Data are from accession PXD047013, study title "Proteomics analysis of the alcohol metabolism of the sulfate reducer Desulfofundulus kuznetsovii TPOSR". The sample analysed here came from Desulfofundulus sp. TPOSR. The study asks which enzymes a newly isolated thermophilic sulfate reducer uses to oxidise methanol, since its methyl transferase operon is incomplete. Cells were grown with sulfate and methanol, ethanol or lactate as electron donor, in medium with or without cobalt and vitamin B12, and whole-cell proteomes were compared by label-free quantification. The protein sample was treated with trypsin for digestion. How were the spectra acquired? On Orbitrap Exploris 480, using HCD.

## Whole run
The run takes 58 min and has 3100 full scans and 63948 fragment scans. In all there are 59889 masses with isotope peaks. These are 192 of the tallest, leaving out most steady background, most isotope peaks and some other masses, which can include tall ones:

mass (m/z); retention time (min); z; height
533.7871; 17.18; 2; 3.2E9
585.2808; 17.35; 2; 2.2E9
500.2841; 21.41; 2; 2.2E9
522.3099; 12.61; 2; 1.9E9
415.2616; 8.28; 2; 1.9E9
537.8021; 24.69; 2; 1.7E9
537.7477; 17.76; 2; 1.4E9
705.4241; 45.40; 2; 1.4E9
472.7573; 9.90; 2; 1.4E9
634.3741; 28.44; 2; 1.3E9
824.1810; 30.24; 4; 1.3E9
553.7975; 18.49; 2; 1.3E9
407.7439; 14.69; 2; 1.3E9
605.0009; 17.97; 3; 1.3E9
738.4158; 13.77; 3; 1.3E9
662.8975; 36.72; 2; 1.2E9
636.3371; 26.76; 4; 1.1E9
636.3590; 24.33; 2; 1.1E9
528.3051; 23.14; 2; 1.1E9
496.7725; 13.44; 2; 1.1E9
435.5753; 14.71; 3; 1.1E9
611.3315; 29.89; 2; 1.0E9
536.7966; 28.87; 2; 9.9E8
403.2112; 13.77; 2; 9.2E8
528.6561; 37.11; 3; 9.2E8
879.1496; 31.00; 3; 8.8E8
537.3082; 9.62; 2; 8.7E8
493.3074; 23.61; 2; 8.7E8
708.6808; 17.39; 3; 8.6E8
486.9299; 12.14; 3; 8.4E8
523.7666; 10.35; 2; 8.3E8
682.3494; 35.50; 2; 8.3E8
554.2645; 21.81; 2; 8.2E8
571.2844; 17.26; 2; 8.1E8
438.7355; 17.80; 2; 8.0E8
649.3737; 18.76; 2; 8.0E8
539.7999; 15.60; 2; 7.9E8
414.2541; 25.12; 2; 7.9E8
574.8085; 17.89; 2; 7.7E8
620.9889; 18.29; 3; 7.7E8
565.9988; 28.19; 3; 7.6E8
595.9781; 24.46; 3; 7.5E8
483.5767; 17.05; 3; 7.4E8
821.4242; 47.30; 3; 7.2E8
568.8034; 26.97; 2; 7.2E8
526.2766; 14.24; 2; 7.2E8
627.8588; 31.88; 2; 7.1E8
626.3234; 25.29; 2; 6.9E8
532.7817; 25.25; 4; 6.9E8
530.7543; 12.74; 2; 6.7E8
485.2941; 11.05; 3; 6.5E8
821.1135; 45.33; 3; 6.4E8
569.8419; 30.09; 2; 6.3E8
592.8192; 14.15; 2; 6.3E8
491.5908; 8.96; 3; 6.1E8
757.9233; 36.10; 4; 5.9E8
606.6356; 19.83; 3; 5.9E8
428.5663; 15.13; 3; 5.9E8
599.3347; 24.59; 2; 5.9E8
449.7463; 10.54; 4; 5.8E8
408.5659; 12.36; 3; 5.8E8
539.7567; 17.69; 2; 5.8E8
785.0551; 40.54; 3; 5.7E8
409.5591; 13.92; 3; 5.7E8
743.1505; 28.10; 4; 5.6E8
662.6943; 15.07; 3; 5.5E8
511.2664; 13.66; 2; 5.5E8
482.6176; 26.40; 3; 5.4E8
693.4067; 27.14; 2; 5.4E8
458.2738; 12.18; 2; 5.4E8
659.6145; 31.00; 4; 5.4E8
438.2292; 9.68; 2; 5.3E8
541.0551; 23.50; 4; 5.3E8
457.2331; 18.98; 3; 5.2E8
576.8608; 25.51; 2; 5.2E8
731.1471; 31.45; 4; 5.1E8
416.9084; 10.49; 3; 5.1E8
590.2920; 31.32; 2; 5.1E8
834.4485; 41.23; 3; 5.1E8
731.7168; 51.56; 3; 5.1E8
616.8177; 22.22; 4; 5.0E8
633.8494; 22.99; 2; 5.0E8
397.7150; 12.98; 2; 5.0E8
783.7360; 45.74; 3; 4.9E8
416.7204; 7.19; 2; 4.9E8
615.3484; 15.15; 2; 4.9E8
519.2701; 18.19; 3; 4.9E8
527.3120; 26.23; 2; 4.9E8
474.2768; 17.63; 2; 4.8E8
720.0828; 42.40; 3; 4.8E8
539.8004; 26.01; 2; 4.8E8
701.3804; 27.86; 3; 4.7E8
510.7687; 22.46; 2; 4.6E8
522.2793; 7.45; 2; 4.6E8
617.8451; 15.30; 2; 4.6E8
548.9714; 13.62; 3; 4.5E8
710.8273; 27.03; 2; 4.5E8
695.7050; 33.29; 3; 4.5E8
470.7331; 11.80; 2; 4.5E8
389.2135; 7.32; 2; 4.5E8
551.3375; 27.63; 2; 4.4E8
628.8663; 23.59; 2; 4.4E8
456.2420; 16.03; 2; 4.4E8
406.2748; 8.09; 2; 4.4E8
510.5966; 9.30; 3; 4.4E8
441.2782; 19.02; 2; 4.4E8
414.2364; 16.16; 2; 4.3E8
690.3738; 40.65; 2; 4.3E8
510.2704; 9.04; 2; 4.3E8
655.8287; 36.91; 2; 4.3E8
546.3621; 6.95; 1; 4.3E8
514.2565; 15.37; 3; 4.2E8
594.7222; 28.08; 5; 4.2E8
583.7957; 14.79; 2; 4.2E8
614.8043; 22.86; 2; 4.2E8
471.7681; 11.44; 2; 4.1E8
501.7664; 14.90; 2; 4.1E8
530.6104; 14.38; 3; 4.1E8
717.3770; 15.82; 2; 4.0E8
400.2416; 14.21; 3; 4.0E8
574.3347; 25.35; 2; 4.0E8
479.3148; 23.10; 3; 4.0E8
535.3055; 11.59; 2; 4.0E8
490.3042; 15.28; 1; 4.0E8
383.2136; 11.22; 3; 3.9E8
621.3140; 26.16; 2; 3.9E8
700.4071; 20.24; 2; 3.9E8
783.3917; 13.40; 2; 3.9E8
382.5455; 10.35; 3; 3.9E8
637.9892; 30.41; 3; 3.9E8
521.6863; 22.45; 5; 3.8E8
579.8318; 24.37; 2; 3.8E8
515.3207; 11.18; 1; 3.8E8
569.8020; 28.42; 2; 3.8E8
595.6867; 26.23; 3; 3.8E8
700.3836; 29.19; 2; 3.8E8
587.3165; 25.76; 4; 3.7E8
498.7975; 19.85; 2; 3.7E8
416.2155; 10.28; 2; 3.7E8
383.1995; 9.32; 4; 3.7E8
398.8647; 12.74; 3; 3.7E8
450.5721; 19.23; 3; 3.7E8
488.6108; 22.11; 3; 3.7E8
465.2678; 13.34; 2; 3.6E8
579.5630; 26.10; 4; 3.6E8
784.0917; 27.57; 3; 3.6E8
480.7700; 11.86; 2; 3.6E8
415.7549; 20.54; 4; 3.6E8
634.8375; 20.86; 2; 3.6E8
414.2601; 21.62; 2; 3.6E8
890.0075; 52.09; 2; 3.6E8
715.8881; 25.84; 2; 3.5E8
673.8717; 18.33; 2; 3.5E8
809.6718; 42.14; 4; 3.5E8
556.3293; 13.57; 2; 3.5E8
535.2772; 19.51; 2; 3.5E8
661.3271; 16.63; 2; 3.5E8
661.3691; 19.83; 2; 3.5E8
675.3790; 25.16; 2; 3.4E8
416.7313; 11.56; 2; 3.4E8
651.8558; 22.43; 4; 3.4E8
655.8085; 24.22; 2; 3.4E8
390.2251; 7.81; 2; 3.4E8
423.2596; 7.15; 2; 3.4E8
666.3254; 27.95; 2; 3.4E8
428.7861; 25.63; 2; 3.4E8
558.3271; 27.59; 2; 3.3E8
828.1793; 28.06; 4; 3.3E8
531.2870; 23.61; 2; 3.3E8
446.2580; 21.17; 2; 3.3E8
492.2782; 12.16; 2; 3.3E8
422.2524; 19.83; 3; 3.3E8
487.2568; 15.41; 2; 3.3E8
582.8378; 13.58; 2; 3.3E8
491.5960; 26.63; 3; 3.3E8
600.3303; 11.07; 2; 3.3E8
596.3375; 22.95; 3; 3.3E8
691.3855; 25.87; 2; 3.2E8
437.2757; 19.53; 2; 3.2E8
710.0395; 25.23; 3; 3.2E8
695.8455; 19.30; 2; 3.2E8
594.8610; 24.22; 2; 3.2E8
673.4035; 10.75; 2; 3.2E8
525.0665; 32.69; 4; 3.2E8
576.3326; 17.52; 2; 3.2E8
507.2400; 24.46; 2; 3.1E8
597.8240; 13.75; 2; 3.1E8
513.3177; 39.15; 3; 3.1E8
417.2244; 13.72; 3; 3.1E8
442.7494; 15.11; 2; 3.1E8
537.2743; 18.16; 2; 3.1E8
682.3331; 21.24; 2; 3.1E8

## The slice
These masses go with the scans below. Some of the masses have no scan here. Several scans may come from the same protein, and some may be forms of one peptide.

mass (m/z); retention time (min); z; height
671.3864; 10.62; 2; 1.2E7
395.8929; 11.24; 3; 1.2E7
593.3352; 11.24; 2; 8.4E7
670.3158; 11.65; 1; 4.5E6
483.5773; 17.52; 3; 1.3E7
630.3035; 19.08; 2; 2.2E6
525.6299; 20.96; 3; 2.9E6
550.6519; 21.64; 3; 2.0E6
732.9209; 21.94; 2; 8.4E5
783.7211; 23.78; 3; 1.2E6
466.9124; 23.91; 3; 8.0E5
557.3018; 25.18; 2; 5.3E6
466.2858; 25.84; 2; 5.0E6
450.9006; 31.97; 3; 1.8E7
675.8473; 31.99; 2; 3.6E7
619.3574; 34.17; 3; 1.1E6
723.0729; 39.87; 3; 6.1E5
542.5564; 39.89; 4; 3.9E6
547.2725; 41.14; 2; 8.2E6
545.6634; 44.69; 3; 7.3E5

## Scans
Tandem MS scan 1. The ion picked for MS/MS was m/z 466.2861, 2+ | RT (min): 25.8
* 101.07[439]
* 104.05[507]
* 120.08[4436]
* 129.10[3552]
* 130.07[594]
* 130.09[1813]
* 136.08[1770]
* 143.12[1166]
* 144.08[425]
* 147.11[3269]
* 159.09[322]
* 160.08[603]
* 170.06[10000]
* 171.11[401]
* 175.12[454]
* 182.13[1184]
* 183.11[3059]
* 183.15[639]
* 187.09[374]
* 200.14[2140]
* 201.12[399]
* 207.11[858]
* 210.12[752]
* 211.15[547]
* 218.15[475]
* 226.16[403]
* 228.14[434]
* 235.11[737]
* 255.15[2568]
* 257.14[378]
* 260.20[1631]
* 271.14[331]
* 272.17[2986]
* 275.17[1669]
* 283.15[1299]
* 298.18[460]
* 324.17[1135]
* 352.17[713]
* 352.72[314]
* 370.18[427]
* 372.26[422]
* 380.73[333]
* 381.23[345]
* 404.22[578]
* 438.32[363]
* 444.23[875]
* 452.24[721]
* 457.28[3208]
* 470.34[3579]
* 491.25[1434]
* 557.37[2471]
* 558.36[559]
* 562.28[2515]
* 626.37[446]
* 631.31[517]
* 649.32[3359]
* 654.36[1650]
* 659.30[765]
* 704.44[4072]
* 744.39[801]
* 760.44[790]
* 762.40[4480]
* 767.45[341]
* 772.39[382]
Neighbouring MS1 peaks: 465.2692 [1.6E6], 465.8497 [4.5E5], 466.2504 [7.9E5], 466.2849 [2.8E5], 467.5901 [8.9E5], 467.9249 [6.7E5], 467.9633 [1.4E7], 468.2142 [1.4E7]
Hits:
1. QVFSPIIK, 99%
Fragment annotation:
| m/z | ion |
|---|---|
| 120.08 | Imm-F |
| 704.44 | y6 |
| 470.34 | y4 |
| 129.10 | y1-H2O |
| 147.11 | y1 |
| 457.28 | p-H2O^2+ |
| 557.37 | y5 |
| 200.14 | a2 |
| 130.09 | y1-NH3 |
| 654.36 | b6-H2O |
| 260.20 | y2 |
| 444.23 | b4-H2O |
| 210.12 | b2-H2O |
| 298.18 | internal SPI |
| 101.07 | a1 |
| 228.14 | b2 |
| 767.45 | b7-H2O |
| 352.72 | y6^2+ |

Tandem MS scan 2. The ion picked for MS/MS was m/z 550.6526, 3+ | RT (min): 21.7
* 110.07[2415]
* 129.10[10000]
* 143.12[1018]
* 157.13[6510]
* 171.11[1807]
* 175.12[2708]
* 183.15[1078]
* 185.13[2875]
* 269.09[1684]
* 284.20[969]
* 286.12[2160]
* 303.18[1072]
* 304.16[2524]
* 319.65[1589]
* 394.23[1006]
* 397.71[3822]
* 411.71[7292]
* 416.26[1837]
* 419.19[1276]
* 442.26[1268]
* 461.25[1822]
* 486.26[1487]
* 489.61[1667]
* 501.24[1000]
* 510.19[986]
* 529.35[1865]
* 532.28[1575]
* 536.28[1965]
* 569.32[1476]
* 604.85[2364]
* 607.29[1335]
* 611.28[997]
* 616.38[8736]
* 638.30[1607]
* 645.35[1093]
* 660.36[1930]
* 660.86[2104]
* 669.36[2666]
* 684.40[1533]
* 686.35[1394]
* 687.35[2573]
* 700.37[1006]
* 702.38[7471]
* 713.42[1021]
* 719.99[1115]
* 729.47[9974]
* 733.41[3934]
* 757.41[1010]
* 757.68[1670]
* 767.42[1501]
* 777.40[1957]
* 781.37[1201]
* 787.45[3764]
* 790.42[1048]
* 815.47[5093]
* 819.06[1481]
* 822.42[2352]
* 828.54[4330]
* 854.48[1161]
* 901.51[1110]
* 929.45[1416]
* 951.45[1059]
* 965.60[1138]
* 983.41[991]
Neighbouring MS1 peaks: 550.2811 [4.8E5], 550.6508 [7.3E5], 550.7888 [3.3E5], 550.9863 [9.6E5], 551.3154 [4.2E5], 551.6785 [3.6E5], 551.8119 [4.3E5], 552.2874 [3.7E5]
Hits:
1. ALKEAGN(+0.98)HVISIIGAR, 95%
Fragment annotation:
| m/z | ion |
|---|---|
| 729.47 | y7 |
| 616.38 | y6 |
| 411.71 | b8^2+ |
| 157.13 | a2 |
| 828.54 | y8 |
| 733.41 | y14^2+ |
| 185.13 | b2 |
| 175.12 | y1 |
| 669.36 | y13^2+ |
| 110.07 | Imm-H |
| 604.85 | y12^2+ |
| 822.42 | b8 |
| 660.86 | y13-NH3^2+ |
| 660.36 | y13-H2O^2+ |
| 529.35 | y5 |
| 416.26 | y4 |
| 461.25 | b9^2+ |
| 171.11 | internal IG |
| 569.32 | y11^2+ |
| 442.26 | b4 |
| 965.60 | y9 |
| 303.18 | y3 |
| 143.12 | internal IG-CO |
| 284.20 | internal IIG |

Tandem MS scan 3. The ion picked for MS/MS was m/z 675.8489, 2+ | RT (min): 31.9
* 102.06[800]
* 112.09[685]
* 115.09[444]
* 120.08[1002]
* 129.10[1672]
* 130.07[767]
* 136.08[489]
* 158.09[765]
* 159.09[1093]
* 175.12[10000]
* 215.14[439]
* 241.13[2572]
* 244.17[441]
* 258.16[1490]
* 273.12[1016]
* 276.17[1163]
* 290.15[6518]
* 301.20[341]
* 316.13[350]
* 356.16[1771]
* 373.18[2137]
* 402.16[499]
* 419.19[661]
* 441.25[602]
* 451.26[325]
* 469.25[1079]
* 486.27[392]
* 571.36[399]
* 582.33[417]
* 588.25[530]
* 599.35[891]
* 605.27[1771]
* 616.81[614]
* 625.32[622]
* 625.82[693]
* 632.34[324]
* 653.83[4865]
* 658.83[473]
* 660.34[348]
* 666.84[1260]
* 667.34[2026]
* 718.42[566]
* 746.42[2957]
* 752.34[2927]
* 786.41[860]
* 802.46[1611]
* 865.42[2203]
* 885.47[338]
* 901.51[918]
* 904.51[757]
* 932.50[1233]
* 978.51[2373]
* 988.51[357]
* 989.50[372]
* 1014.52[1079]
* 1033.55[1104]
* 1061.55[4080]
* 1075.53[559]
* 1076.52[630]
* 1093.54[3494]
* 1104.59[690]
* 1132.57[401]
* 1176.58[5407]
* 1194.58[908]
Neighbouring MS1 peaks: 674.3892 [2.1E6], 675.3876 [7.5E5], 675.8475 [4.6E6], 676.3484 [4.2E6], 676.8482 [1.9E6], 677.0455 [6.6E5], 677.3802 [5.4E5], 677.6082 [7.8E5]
Hits:
1. TRDLLFWEDR, 99%
Fragment annotation:
| m/z | ion |
|---|---|
| 175.12 | y1 |
| 290.15 | y2 |
| 1176.58 | b9 |
| 1061.55 | b8 |
| 1093.54 | y8 |
| 746.42 | b6 |
| 752.34 | y5 |
| 241.13 | b2-NH3 |
| 978.51 | y7 |
| 865.42 | y6 |
| 373.18 | b3 |
| 667.34 | p-NH3^2+ |
| 356.16 | b3-NH3 |
| 605.27 | y4 |
| 258.16 | b2 |
| 666.84 | p-H2O^2+ |
| 932.50 | b7 |
| 1033.55 | a8 |
| 159.09 | Imm-W |
| 469.25 | b4-NH3 |
| 273.12 | y2-NH3 |
| 120.08 | Imm-F |
| 599.35 | b5 |
| 102.06 | Imm-E |
| 158.09 | y1-NH3 |
| 904.51 | a7 |
| 625.82 | y9^2+ M+1 |
| 112.09 | Imm-R-NH3 |
| 419.19 | y3 |
| 1076.52 | y8-H2O M+1 |
| 625.32 | y9^2+ |
| 616.81 | y9-NH3^2+ |
| 718.42 | a6 |
| 1075.53 | y8-H2O |
| 588.25 | y4-NH3 |
| 402.16 | y3-NH3 |
| 582.33 | b5-NH3 |
| 571.36 | a5 |
| 486.27 | b4 |
| 316.13 | internal WE |

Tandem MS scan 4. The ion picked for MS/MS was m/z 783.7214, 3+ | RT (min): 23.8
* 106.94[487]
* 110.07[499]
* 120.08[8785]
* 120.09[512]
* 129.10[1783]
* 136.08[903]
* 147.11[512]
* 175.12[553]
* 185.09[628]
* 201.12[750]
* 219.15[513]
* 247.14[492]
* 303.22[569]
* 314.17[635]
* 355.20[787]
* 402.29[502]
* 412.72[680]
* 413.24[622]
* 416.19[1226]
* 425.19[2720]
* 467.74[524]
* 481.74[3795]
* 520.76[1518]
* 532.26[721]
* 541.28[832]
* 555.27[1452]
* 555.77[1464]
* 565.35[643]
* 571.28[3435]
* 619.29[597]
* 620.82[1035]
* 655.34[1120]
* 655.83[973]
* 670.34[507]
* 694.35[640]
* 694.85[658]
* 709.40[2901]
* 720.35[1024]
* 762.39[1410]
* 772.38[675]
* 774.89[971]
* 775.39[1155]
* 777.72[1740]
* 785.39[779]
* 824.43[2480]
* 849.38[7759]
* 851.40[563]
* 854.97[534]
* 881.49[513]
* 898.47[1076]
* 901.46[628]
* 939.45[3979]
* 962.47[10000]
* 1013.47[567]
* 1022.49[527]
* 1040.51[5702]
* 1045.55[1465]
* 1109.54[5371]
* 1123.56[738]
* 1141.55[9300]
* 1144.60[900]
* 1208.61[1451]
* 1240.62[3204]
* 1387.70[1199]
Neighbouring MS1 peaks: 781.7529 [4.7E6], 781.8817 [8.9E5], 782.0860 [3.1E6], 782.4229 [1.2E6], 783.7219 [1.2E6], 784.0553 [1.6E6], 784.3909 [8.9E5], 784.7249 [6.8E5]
Hits: not identified

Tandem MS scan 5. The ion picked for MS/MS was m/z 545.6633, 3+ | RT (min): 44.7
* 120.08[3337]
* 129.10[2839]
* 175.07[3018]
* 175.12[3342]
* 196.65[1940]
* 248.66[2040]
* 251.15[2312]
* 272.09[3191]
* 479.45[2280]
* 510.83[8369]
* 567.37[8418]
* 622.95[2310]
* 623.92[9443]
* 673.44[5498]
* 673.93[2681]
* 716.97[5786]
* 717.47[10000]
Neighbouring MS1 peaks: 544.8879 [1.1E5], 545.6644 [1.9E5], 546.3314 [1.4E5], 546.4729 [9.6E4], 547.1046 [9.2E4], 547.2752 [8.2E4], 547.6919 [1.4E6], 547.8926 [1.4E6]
Hits:
1. DSSVLLHILNLVRR, 90%
Fragment annotation:
| m/z | ion |
|---|---|
| 717.47 | y12^2+ M+1 |
| 623.92 | y10^2+ |
| 567.37 | y9^2+ |
| 510.83 | y8^2+ |
| 716.97 | y12^2+ |
| 673.44 | y11^2+ |
| 175.12 | y1 |
| 272.09 | b3-H2O |
| 175.07 | a2 |
| 251.15 | internal LH |

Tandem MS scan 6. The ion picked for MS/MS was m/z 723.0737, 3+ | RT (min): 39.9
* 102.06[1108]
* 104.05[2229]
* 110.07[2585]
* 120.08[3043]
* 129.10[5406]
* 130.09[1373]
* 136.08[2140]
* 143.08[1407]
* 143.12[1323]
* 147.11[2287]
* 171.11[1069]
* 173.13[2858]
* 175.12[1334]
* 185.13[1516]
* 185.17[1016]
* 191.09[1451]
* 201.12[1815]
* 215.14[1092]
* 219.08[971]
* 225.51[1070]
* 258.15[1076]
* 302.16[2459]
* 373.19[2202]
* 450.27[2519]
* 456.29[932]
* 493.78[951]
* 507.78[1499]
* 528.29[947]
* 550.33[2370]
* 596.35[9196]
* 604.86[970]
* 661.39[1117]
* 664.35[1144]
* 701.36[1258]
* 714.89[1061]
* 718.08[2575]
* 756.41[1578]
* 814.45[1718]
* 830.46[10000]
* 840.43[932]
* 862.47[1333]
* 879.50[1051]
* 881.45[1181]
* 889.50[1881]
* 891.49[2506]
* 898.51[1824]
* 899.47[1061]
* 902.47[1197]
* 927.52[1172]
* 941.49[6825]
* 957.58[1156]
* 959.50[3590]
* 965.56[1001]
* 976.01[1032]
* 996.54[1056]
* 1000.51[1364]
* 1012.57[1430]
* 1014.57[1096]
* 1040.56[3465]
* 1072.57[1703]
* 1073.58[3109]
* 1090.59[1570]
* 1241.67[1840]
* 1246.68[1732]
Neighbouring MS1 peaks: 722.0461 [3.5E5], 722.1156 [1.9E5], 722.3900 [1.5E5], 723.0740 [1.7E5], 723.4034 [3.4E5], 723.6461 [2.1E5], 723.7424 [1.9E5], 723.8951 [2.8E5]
Hits:
1. ARTKEDLLSLVGQLDHIMK, 99%
Fragment annotation:
| m/z | ion |
|---|---|
| 941.49 | y8 |
| 129.10 | y1-H2O |
| 1040.56 | y9 |
| 110.07 | Imm-H |
| 147.11 | y1 |
| 104.05 | Imm-M |
| 814.45 | b7 |
| 756.41 | y6 |
| 507.78 | b9^2+ |
| 130.09 | y1-NH3 |
| 701.36 | b6 |
| 927.52 | b8 |
| 102.06 | Imm-E |
| 1014.57 | b9 |
| 996.54 | b9-H2O |
| 604.86 | b11-H2O^2+ |
| 528.29 | y4 |

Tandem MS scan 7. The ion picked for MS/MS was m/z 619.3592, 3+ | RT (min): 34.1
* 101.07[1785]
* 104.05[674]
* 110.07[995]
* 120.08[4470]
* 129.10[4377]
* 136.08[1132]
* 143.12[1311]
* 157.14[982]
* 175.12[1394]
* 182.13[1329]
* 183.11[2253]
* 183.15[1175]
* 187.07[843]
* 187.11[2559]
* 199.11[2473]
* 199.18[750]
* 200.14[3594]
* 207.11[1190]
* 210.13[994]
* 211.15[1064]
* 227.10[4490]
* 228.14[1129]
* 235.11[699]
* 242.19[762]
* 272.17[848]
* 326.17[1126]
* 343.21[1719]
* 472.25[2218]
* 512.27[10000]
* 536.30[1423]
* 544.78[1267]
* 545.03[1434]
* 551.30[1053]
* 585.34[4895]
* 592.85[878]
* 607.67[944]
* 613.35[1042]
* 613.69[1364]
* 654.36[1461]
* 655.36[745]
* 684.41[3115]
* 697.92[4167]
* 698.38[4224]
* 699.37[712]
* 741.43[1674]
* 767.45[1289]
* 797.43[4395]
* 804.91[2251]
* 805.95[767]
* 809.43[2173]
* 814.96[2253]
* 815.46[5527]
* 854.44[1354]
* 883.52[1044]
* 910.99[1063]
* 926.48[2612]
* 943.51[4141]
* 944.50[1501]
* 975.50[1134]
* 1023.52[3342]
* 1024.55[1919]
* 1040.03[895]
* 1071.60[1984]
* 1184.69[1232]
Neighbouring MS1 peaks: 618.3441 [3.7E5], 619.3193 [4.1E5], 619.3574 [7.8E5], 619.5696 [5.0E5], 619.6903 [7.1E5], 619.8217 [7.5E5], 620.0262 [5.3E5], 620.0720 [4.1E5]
Relative to scan 1, the neutral mass is about 924.50 Da heavier. The peaks in common include scan 1's b2. Moved by the same mass, divided by the ion's charge: that scan's y1 to 1071.60 (y9 here), y2 to 1184.69 (y10 here), y6^2+ to 814.96 (y14^2+ here).
Hits:
1. QVFSPIIKQMVIEAPR, 99%
Fragment annotation:
| m/z | ion |
|---|---|
| 815.46 | y7 |
| 585.34 | y5 |
| 120.08 | Imm-F |
| 797.43 | y7-H2O |
| 697.92 | y12^2+ |
| 943.51 | y8 |
| 200.14 | a2 |
| 684.41 | y6 |
| 926.48 | y8-NH3 |
| 814.96 | y14^2+ |
| 472.25 | y4 |
| 1071.60 | y9 |
| 101.07 | a1 |
| 343.21 | y3 |
| 741.43 | y13^2+ |
| 654.36 | b6-H2O |
| 536.30 | y9^2+ |
| 175.12 | y1 |
| 613.69 | p-NH3^3+ |
| 767.45 | b7-H2O |
| 1184.69 | y10 |
| 207.11 | internal FS-CO |
| 183.15 | internal PI-CO |
| 228.14 | b2 |
| 211.15 | internal PI |
| 613.35 | p-H2O^3+ |
| 210.13 | b2-H2O |
| 592.85 | y10^2+ |
| 272.17 | y2 |
| 242.19 | internal IK |
| 655.36 | b6-NH3 |
| 235.11 | internal FS |
| 104.05 | Imm-M |

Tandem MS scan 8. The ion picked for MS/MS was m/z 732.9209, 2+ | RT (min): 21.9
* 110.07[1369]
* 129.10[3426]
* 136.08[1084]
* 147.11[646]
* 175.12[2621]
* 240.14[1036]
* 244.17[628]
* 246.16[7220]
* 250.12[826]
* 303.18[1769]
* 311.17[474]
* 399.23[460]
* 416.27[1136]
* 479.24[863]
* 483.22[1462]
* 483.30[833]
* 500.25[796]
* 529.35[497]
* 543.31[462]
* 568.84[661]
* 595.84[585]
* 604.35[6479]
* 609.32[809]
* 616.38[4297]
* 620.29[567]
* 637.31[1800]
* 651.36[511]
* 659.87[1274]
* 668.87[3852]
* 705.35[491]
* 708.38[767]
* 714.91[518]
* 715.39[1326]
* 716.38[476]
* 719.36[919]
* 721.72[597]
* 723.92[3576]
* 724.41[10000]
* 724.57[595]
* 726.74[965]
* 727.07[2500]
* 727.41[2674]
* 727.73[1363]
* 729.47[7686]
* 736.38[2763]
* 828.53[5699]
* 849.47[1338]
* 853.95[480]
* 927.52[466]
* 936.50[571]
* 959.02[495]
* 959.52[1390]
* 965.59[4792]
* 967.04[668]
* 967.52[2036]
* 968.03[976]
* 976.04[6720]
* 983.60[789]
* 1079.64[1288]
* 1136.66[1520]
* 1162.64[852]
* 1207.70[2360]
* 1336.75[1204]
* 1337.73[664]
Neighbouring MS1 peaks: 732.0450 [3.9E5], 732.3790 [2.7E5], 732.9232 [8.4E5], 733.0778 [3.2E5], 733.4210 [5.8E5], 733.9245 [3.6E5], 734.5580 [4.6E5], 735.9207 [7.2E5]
Against scan 2, this peptide measures about 185.11 Da lighter. The peaks in common include scan 2's y1, y3, y4, y5, y6, y7, y8 and y9. Moved by the same mass: that scan's b8 to 637.31 (b6 here).
Hits:
1. KEAGNHVISIIGAR, 99%
Fragment annotation:
| m/z | ion |
|---|---|
| 724.41 | p-NH3^2+ |
| 729.47 | y7 |
| 246.16 | y2 |
| 604.35 | y12^2+ |
| 828.53 | y8 |
| 965.59 | y9 |
| 616.38 | y6 |
| 668.87 | y13^2+ |
| 723.92 | p-H2O^2+ |
| 736.38 | b7 |
| 175.12 | y1 |
| 1207.70 | y12 |
| 637.31 | b6 |
| 303.18 | y3 |
| 1136.66 | y11 |
| 483.22 | b5-NH3 |
| 110.07 | Imm-H |
| 849.47 | b8 |
| 1079.64 | y10 |
| 659.87 | y13-H2O^2+ |
| 1336.75 | y13 |
| 416.27 | y4 |
| 240.14 | b2-H2O |
| 719.36 | b7-NH3 |
| 1162.64 | b11 |
| 483.30 | y9^2+ |
| 609.32 | a6 |
| 500.25 | b5 |
| 708.38 | a7 |
| 568.84 | y11^2+ |
| 595.84 | y12-NH3^2+ |
| 936.50 | b9 |
| 620.29 | b6-NH3 |
| 529.35 | y5 |
| 311.17 | b3-H2O |
| 399.23 | y4-NH3 |

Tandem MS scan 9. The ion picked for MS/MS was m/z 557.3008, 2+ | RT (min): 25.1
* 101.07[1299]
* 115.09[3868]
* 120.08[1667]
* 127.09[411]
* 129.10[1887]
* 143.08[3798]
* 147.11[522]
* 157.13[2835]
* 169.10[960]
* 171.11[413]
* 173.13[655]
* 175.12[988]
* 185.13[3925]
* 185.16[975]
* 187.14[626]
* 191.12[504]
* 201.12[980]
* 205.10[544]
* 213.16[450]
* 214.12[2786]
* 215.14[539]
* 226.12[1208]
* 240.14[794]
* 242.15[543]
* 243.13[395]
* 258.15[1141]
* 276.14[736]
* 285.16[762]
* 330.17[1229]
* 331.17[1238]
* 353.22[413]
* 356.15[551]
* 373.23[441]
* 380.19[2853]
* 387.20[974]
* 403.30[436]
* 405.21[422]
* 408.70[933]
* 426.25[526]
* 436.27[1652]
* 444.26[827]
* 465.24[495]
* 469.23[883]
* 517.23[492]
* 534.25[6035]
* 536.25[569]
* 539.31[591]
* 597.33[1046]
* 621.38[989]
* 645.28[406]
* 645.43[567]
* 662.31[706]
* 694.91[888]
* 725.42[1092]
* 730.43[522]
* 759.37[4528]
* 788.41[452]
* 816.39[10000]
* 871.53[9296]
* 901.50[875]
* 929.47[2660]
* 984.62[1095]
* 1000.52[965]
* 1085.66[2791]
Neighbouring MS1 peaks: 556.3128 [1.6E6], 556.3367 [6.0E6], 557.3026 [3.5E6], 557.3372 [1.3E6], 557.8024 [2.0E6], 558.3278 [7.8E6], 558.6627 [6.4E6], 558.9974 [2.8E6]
Hits:
1. LAIGPQPMMR, 99%
Fragment annotation:
| m/z | ion |
|---|---|
| 816.39 | y7 |
| 534.25 | y4 |
| 759.37 | y6 |
| 185.13 | b2 |
| 380.19 | y6^2+ |
| 157.13 | a2 |
| 929.47 | y8 |
| 101.07 | Imm-Q |
| 175.12 | y1 |
| 1000.52 | y9 |
| 408.70 | y7^2+ |
| 662.31 | y5 |
| 242.15 | internal AIG |
| 465.24 | y8^2+ |
| 517.23 | y4-NH3 |
| 645.28 | y5-NH3 |

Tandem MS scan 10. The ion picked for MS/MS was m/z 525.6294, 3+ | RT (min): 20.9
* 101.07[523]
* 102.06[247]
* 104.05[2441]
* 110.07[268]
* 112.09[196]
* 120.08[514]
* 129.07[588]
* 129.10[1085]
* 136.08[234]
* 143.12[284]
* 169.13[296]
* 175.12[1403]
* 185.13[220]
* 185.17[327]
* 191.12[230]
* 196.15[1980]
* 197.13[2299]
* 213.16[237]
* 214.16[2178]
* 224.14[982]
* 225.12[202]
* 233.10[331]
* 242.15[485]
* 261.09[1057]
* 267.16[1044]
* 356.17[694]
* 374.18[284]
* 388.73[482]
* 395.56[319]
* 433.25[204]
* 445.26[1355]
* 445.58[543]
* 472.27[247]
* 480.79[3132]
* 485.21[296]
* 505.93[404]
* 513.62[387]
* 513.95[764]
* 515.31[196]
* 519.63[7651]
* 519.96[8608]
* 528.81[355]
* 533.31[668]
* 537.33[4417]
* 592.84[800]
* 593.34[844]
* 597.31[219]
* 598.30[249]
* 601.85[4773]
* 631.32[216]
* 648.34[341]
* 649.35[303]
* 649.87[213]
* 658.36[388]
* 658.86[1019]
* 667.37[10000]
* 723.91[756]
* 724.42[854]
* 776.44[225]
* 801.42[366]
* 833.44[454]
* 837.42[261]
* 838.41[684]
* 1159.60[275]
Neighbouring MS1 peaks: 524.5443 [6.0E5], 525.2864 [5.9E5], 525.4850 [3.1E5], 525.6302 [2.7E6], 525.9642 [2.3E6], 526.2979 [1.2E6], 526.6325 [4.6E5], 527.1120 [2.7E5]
Hits:
1. QIMELALKDTTRR, 99%
Fragment annotation:
| m/z | ion |
|---|---|
| 667.37 | y11^2+ |
| 519.96 | p-NH3^3+ |
| 519.63 | p-H2O^3+ |
| 601.85 | y10^2+ |
| 537.33 | y9^2+ |
| 480.79 | y8^2+ |
| 104.05 | Imm-M |
| 214.16 | a2 |
| 175.12 | y1 |
| 445.26 | y7^2+ |
| 261.09 | internal ME |
| 267.16 | y4^2+ |
| 658.86 | y11-NH3^2+ |
| 224.14 | b2-H2O |
| 724.42 | y12^2+ M+1 |
| 593.34 | y10-NH3^2+ |
| 592.84 | y10-H2O^2+ |
| 723.91 | y12^2+ |
| 356.17 | b3-NH3 |
| 533.31 | y4 |
| 101.07 | a1 |
| 242.15 | b2 |
| 388.73 | y6^2+ |
| 658.36 | y11-H2O^2+ |
| 528.81 | y9-NH3^2+ |
| 648.34 | y5 |
| 233.10 | internal ME-CO |
| 485.21 | b4-NH3 |
| 374.18 | internal IME |
| 598.30 | b5-NH3 |
| 472.27 | y8-NH3^2+ |
| 102.06 | Imm-E |
| 776.44 | y6 |
| 185.13 | internal LA |
| 597.31 | b5-H2O |
| 631.32 | y5-NH3 |
| 225.12 | b2-NH3 |
| 112.09 | Imm-R-NH3 |

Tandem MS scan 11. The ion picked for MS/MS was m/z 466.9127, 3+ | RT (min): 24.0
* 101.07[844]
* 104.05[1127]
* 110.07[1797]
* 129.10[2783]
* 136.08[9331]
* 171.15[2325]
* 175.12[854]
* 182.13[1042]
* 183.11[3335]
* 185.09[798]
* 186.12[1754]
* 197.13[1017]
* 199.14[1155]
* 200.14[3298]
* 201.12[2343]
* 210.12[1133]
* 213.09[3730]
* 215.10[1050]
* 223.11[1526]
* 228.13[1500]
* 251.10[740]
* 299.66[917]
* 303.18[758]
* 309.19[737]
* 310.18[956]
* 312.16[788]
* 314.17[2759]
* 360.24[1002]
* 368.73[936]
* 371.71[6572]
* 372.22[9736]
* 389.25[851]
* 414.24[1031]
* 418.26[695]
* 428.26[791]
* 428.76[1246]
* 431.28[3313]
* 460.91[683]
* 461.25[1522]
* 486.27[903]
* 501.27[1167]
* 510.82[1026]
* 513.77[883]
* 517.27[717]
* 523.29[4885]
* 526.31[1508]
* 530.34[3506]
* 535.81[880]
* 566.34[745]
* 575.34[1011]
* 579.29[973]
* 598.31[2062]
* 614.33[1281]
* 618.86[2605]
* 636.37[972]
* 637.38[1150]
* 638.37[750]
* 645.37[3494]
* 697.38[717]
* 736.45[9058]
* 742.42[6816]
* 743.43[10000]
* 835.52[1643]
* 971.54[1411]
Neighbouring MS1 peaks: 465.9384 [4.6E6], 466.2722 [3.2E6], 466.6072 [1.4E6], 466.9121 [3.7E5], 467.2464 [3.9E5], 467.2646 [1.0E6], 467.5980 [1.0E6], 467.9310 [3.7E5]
Hits:
1. QLMDTLVHQASR, 90%
Fragment annotation:
| m/z | ion |
|---|---|
| 598.31 | y5 |
| 110.07 | Imm-H |
| 461.25 | y4 |
| 104.05 | Imm-M |
| 579.29 | y10^2+ |
| 299.66 | y5^2+ |
| 513.77 | y9^2+ |
| 175.12 | y1 |
| 101.07 | a1 |
| 697.38 | y6 |
| 460.91 | p-H2O^3+ |
Likely interfering peptide: QVVVDIPDVAGRK, 3+, precursor 465.94. Ions: b2 228.13, y3 360.24, y4 431.28, y5 530.34, y6 645.37, y7 742.42

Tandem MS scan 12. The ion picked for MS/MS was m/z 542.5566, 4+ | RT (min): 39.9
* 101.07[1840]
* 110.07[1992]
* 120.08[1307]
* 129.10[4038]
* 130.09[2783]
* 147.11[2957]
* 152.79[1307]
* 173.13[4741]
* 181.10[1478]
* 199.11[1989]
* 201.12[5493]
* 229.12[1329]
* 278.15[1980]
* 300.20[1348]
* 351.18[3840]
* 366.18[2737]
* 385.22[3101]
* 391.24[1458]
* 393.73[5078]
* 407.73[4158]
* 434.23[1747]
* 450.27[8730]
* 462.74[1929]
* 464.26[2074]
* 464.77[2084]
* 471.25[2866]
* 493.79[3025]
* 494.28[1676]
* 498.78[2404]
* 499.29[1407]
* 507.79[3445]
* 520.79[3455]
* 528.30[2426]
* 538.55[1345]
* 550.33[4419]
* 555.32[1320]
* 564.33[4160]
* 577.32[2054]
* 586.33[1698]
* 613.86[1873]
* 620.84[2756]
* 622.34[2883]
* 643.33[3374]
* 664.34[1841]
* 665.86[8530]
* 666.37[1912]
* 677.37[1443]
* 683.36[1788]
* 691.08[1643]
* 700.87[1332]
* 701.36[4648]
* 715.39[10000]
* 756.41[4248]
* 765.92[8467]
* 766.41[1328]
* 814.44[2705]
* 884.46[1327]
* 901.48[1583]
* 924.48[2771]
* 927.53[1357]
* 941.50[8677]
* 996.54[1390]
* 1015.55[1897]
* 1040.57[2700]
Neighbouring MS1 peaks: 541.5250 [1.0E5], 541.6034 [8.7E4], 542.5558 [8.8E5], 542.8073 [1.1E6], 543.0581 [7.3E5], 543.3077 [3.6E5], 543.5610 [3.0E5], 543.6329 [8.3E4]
The same neutral mass as scan 6, at another charge and at about the same time. The peaks in common include that scan's b7, b8, b9^2+, y1, y4, y6, y8 and y9.
Hits:
1. ARTKEDLLSLVGQLDHIMK, 99%
Fragment annotation:
| m/z | ion |
|---|---|
| 941.50 | y8 |
| 201.12 | internal LS |
| 173.13 | internal LS-CO |
| 701.36 | b6 |
| 756.41 | y6 |
| 564.33 | b10^2+ |
| 407.73 | b7^2+ |
| 129.10 | y1-H2O |
| 351.18 | b6^2+ |
| 520.79 | y9^2+ |
| 507.79 | b9^2+ |
| 643.33 | y5 |
| 385.22 | y10^3+ |
| 147.11 | y1 |
| 471.25 | y8^2+ |
| 130.09 | y1-NH3 |
| 924.48 | y8-NH3 |
| 620.84 | y11^2+ |
| 366.18 | internal LDH |
| 814.44 | b7 |
| 1040.57 | y9 |
| 528.30 | y4 |
| 498.78 | b9-H2O^2+ |
| 464.26 | b8^2+ |
| 577.32 | y10^2+ |
| 110.07 | Imm-H |
| 278.15 | y2 |
| 462.74 | y8-NH3^2+ |
| 613.86 | b11^2+ |
| 101.07 | Imm-Q |
| 683.36 | b6-H2O |
| 434.23 | y7-NH3^2+ |
| 586.33 | b5 |
| 391.24 | y3 |
| 996.54 | b9-H2O |
| 927.53 | b8 |
| 300.20 | internal SLV |
| 229.12 | internal DL |
| 884.46 | y7 |
| 555.32 | b10-H2O^2+ |

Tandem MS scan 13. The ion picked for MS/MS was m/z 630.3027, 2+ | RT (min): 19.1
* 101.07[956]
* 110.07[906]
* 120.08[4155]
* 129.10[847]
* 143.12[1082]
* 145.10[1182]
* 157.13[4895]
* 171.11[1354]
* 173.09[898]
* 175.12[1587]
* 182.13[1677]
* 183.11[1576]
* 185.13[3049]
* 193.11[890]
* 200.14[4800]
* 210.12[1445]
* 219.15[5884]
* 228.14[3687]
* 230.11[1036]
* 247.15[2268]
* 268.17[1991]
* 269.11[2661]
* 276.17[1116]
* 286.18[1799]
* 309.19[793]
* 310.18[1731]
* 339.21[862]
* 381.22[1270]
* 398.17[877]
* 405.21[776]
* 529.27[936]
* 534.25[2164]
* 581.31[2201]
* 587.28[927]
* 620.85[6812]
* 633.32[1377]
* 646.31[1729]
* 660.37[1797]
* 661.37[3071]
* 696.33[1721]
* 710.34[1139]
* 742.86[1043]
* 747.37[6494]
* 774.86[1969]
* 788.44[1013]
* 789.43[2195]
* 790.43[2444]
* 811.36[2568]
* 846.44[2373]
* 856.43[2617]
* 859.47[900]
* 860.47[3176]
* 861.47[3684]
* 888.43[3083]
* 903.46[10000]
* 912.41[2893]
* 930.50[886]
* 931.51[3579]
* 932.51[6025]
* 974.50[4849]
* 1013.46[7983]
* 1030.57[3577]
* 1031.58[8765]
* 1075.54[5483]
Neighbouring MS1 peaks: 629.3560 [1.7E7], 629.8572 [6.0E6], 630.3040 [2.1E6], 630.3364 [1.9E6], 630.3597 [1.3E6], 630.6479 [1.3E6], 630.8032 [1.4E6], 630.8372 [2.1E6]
Hits:
1. FVTTDDGSYVR, 99%
Fragment annotation:
| m/z | ion |
|---|---|
| 1013.46 | y9 |
| 219.15 | a2 |
| 120.08 | Imm-F |
| 912.41 | y8 |
| 811.36 | y7 |
| 247.15 | b2 |
| 581.31 | y5 |
| 696.33 | y6 |
| 175.12 | y1 |

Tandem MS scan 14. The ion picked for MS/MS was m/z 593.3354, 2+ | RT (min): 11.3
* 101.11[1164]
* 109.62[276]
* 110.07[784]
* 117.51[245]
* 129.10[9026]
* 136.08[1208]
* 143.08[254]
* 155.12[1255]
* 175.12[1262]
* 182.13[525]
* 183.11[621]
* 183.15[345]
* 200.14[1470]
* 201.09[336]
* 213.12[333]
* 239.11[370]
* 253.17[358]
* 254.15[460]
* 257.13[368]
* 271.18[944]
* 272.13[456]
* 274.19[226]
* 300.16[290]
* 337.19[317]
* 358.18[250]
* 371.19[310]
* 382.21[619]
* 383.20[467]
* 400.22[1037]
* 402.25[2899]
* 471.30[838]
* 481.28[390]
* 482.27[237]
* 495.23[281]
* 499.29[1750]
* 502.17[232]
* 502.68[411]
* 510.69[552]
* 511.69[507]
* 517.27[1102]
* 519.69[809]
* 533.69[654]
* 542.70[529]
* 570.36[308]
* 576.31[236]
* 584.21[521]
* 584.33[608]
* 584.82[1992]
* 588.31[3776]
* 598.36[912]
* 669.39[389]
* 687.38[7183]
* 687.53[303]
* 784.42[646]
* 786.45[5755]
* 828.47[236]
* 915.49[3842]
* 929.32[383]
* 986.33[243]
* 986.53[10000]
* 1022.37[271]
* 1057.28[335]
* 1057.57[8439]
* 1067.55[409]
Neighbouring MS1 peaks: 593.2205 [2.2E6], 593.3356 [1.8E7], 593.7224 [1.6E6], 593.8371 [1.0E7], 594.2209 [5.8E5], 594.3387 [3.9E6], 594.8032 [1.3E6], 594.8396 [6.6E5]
Hits:
1. KAAEVVADQVR, 99%
Fragment annotation:
| m/z | ion |
|---|---|
| 986.53 | y9 |
| 1057.57 | y10 |
| 687.38 | y6 |
| 786.45 | y7 |
| 915.49 | y8 |
| 588.31 | y5 |
| 402.25 | y3 |
| 584.82 | p-NH3^2+ |
| 499.29 | b5 |
| 200.14 | b2 |
| 175.12 | y1 |
| 101.11 | a1 |
| 517.27 | y4 |
| 400.22 | b4 |
| 271.18 | b3 |
| 598.36 | b6 |
| 471.30 | a5 |
| 784.42 | b8 |
| 183.11 | b2-NH3 |
| 382.21 | b4-H2O |
| 584.33 | p-H2O^2+ |
| 182.13 | b2-H2O |
| 383.20 | b4-NH3 |
| 254.15 | b3-NH3 |
| 272.13 | internal AAE |
| 481.28 | b5-H2O |
| 669.39 | b7 |
| 253.17 | b3-H2O |
| 201.09 | internal AE |
| 371.19 | internal AAEV |
| 300.16 | internal AEV |
| 143.08 | internal AA |
| 482.27 | b5-NH3 |
| 274.19 | y2 |

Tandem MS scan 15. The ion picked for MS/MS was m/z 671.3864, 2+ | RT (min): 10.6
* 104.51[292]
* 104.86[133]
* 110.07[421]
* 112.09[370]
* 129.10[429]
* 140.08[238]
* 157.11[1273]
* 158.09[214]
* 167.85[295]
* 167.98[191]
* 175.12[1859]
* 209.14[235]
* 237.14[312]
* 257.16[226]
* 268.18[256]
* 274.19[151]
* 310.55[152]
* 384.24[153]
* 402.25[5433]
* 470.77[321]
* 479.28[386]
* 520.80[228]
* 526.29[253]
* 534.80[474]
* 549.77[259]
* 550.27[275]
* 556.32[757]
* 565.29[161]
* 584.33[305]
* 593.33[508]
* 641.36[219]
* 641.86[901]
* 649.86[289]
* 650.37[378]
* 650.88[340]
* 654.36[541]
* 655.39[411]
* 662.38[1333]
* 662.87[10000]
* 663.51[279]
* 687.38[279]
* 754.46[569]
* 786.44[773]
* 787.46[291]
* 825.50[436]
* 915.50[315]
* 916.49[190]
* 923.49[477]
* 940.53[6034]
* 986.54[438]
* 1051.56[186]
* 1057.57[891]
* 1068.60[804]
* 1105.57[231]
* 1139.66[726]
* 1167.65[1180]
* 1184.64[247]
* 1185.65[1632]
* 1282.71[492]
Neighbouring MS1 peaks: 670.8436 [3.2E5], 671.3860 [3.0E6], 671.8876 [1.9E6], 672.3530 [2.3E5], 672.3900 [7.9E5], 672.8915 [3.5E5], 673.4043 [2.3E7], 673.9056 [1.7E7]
Compared with scan 14, the neutral mass is about 156.10 Da heavier. The peaks in common include scan 14's y1, y2, y3, y6, y7, y8, y9 and y10. Shifted by that mass: that scan's b4 to 556.32 (b5 here), b5 to 655.39 (b6 here), b6 to 754.46 (b7 here), b7 to 825.50 (b8 here), b8 to 940.53 (b9 here).
Hits:
1. RKAAEVVADQVR, 99%
Fragment annotation:
| m/z | ion |
|---|---|
| 662.87 | p-NH3^2+ |
| 940.53 | b9 |
| 402.25 | y3 |
| 175.12 | y1 |
| 1185.65 | y11 |
| 662.38 | p-H2O^2+ |
| 157.11 | y1-H2O |
| 1167.65 | b11 |
| 1057.57 | y10 |
| 1068.60 | b10 |
| 786.44 | y7 |
| 556.32 | b5 |
| 1139.66 | a11 |
| 754.46 | b7 |
| 593.33 | y11^2+ |
| 923.49 | b9-NH3 |
| 534.80 | b10^2+ |
| 986.54 | y9 |
| 825.50 | b8 |
| 655.39 | b6 |
| 112.09 | Imm-R-NH3 |
| 470.77 | b9^2+ |
| 915.50 | y8 |
| 584.33 | b11^2+ |
| 687.38 | y6 |
| 268.18 | b2-NH3 |
| 257.16 | y2-NH3 |
| 158.09 | y1-NH3 |
| 1051.56 | b10-NH3 |
| 274.19 | y2 |

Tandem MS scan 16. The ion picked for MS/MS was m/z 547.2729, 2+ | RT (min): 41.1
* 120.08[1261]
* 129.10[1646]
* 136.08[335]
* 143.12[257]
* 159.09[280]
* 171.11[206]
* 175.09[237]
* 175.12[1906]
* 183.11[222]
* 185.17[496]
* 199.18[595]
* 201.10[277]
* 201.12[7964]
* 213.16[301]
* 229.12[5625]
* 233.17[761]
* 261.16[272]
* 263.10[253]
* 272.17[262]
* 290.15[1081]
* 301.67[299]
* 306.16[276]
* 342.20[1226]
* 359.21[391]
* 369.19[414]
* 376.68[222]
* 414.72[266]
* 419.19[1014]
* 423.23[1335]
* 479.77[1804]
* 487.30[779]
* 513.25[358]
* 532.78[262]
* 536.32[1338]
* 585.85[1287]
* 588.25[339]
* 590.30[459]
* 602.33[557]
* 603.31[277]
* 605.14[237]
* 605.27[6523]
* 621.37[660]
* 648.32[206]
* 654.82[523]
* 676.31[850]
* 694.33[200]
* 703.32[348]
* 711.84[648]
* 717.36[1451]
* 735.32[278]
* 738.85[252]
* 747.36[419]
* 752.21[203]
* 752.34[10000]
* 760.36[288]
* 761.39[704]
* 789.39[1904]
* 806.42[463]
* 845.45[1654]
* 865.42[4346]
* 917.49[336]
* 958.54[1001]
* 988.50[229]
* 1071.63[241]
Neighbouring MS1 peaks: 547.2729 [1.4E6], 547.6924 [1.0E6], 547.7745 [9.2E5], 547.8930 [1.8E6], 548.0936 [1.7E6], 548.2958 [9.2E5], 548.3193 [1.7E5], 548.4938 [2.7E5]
Compared with scan 3, this peptide measures about 257.15 Da lighter. Shared peaks include that scan's y1, y2, y3, y4, y5 and y6. Moved by the same mass: that scan's b4 to 229.12 (b2 here), b5 to 342.20 (b3 here).
Hits:
1. DLLFWEDR, 99%
Fragment annotation:
| m/z | ion |
|---|---|
| 752.34 | y5 |
| 201.12 | a2 |
| 605.27 | y4 |
| 229.12 | b2 |
| 865.42 | y6 |
| 175.12 | y1 |
| 120.08 | Imm-F |
| 342.20 | b3 |
| 290.15 | y2 |
| 419.19 | y3 |
| 233.17 | internal LF-CO |
| 159.09 | Imm-W |
| 735.32 | y5-NH3 |
| 261.16 | internal LF |
| 376.68 | y5^2+ |
Likely interfering peptide: RPDGSYIKFDENAAVIIKDDKSPR, 5+, precursor 547.69. Ions: y2 272.17, y3 359.21, b5 513.25, y5 602.33, b6 676.31, y6 717.36, b7 789.39, y7 845.45, b8 917.49, y8 958.54

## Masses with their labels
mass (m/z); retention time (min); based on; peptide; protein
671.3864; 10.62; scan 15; RKAAEVVADQVR; ssb
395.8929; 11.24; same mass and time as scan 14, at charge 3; KAAEVVADQVR; ssb
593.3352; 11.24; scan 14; KAAEVVADQVR; ssb
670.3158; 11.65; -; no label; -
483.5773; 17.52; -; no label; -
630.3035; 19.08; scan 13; FVTTDDGSYVR; Ferredoxin--NADP+ reductase (A0A1M6I5J4)
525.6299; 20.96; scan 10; QIMELALKDTTRR; CRP/FNR family transcriptional regulator, anaerobic regulatory protein (A0A1M6EYD7)
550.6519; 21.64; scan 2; ALKEAGN(+0.98)HVISIIGAR; Ferredoxin--NADP+ reductase (A0A1M6I5J4)
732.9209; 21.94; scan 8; KEAGNHVISIIGAR; Ferredoxin--NADP+ reductase (A0A1M6I5J4)
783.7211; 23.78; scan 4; no label; -
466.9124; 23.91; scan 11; QLMDTLVHQASR; Stage 0 sporulation protein A homolog (A0A1M6HLG3)
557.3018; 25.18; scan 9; LAIGPQPMMR; Ferredoxin--NADP+ reductase (A0A1M6I5J4)
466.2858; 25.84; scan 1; QVFSPIIK; Ferredoxin--NADP+ reductase (A0A1M6I5J4)
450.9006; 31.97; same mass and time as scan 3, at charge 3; TRDLLFWEDR; Ferredoxin--NADP+ reductase (A0A1M6I5J4)
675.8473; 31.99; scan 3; TRDLLFWEDR; Ferredoxin--NADP+ reductase (A0A1M6I5J4)
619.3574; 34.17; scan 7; QVFSPIIKQMVIEAPR; Ferredoxin--NADP+ reductase (A0A1M6I5J4)
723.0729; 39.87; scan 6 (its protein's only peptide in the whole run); ARTKEDLLSLVGQLDHIMK; HepT-like domain-containing protein (A0A1M6CRM8) (rests on one peptide)
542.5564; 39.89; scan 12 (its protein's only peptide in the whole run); ARTKEDLLSLVGQLDHIMK; HepT-like domain-containing protein (A0A1M6CRM8) (rests on one peptide)
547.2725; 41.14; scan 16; DLLFWEDR; Ferredoxin--NADP+ reductase (A0A1M6I5J4)
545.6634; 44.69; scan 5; DSSVLLHILNLVRR; tRNA(Ile)-lysidine synthetase, N-terminal domain-containing protein (A0A1M6ELS6)

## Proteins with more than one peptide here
- Scans 1, 2, 3, 7, 8, 9, 13 and 16: 8 peptides of Ferredoxin--NADP+ reductase (SAMN02745219_02205, A0A1M6I5J4, Desulfofundulus thermosubterraneus). These scans cover residues 8-23, 119-144, 153-163 and 187-196 of its 283 residues.
- Scans 14 and 15: 2 peptides of Single-stranded DNA-binding protein (ssb, A0A6N7IU33, Desulfofundulus thermobenzoicus). These scans cover residues 90-101 of its 140 residues.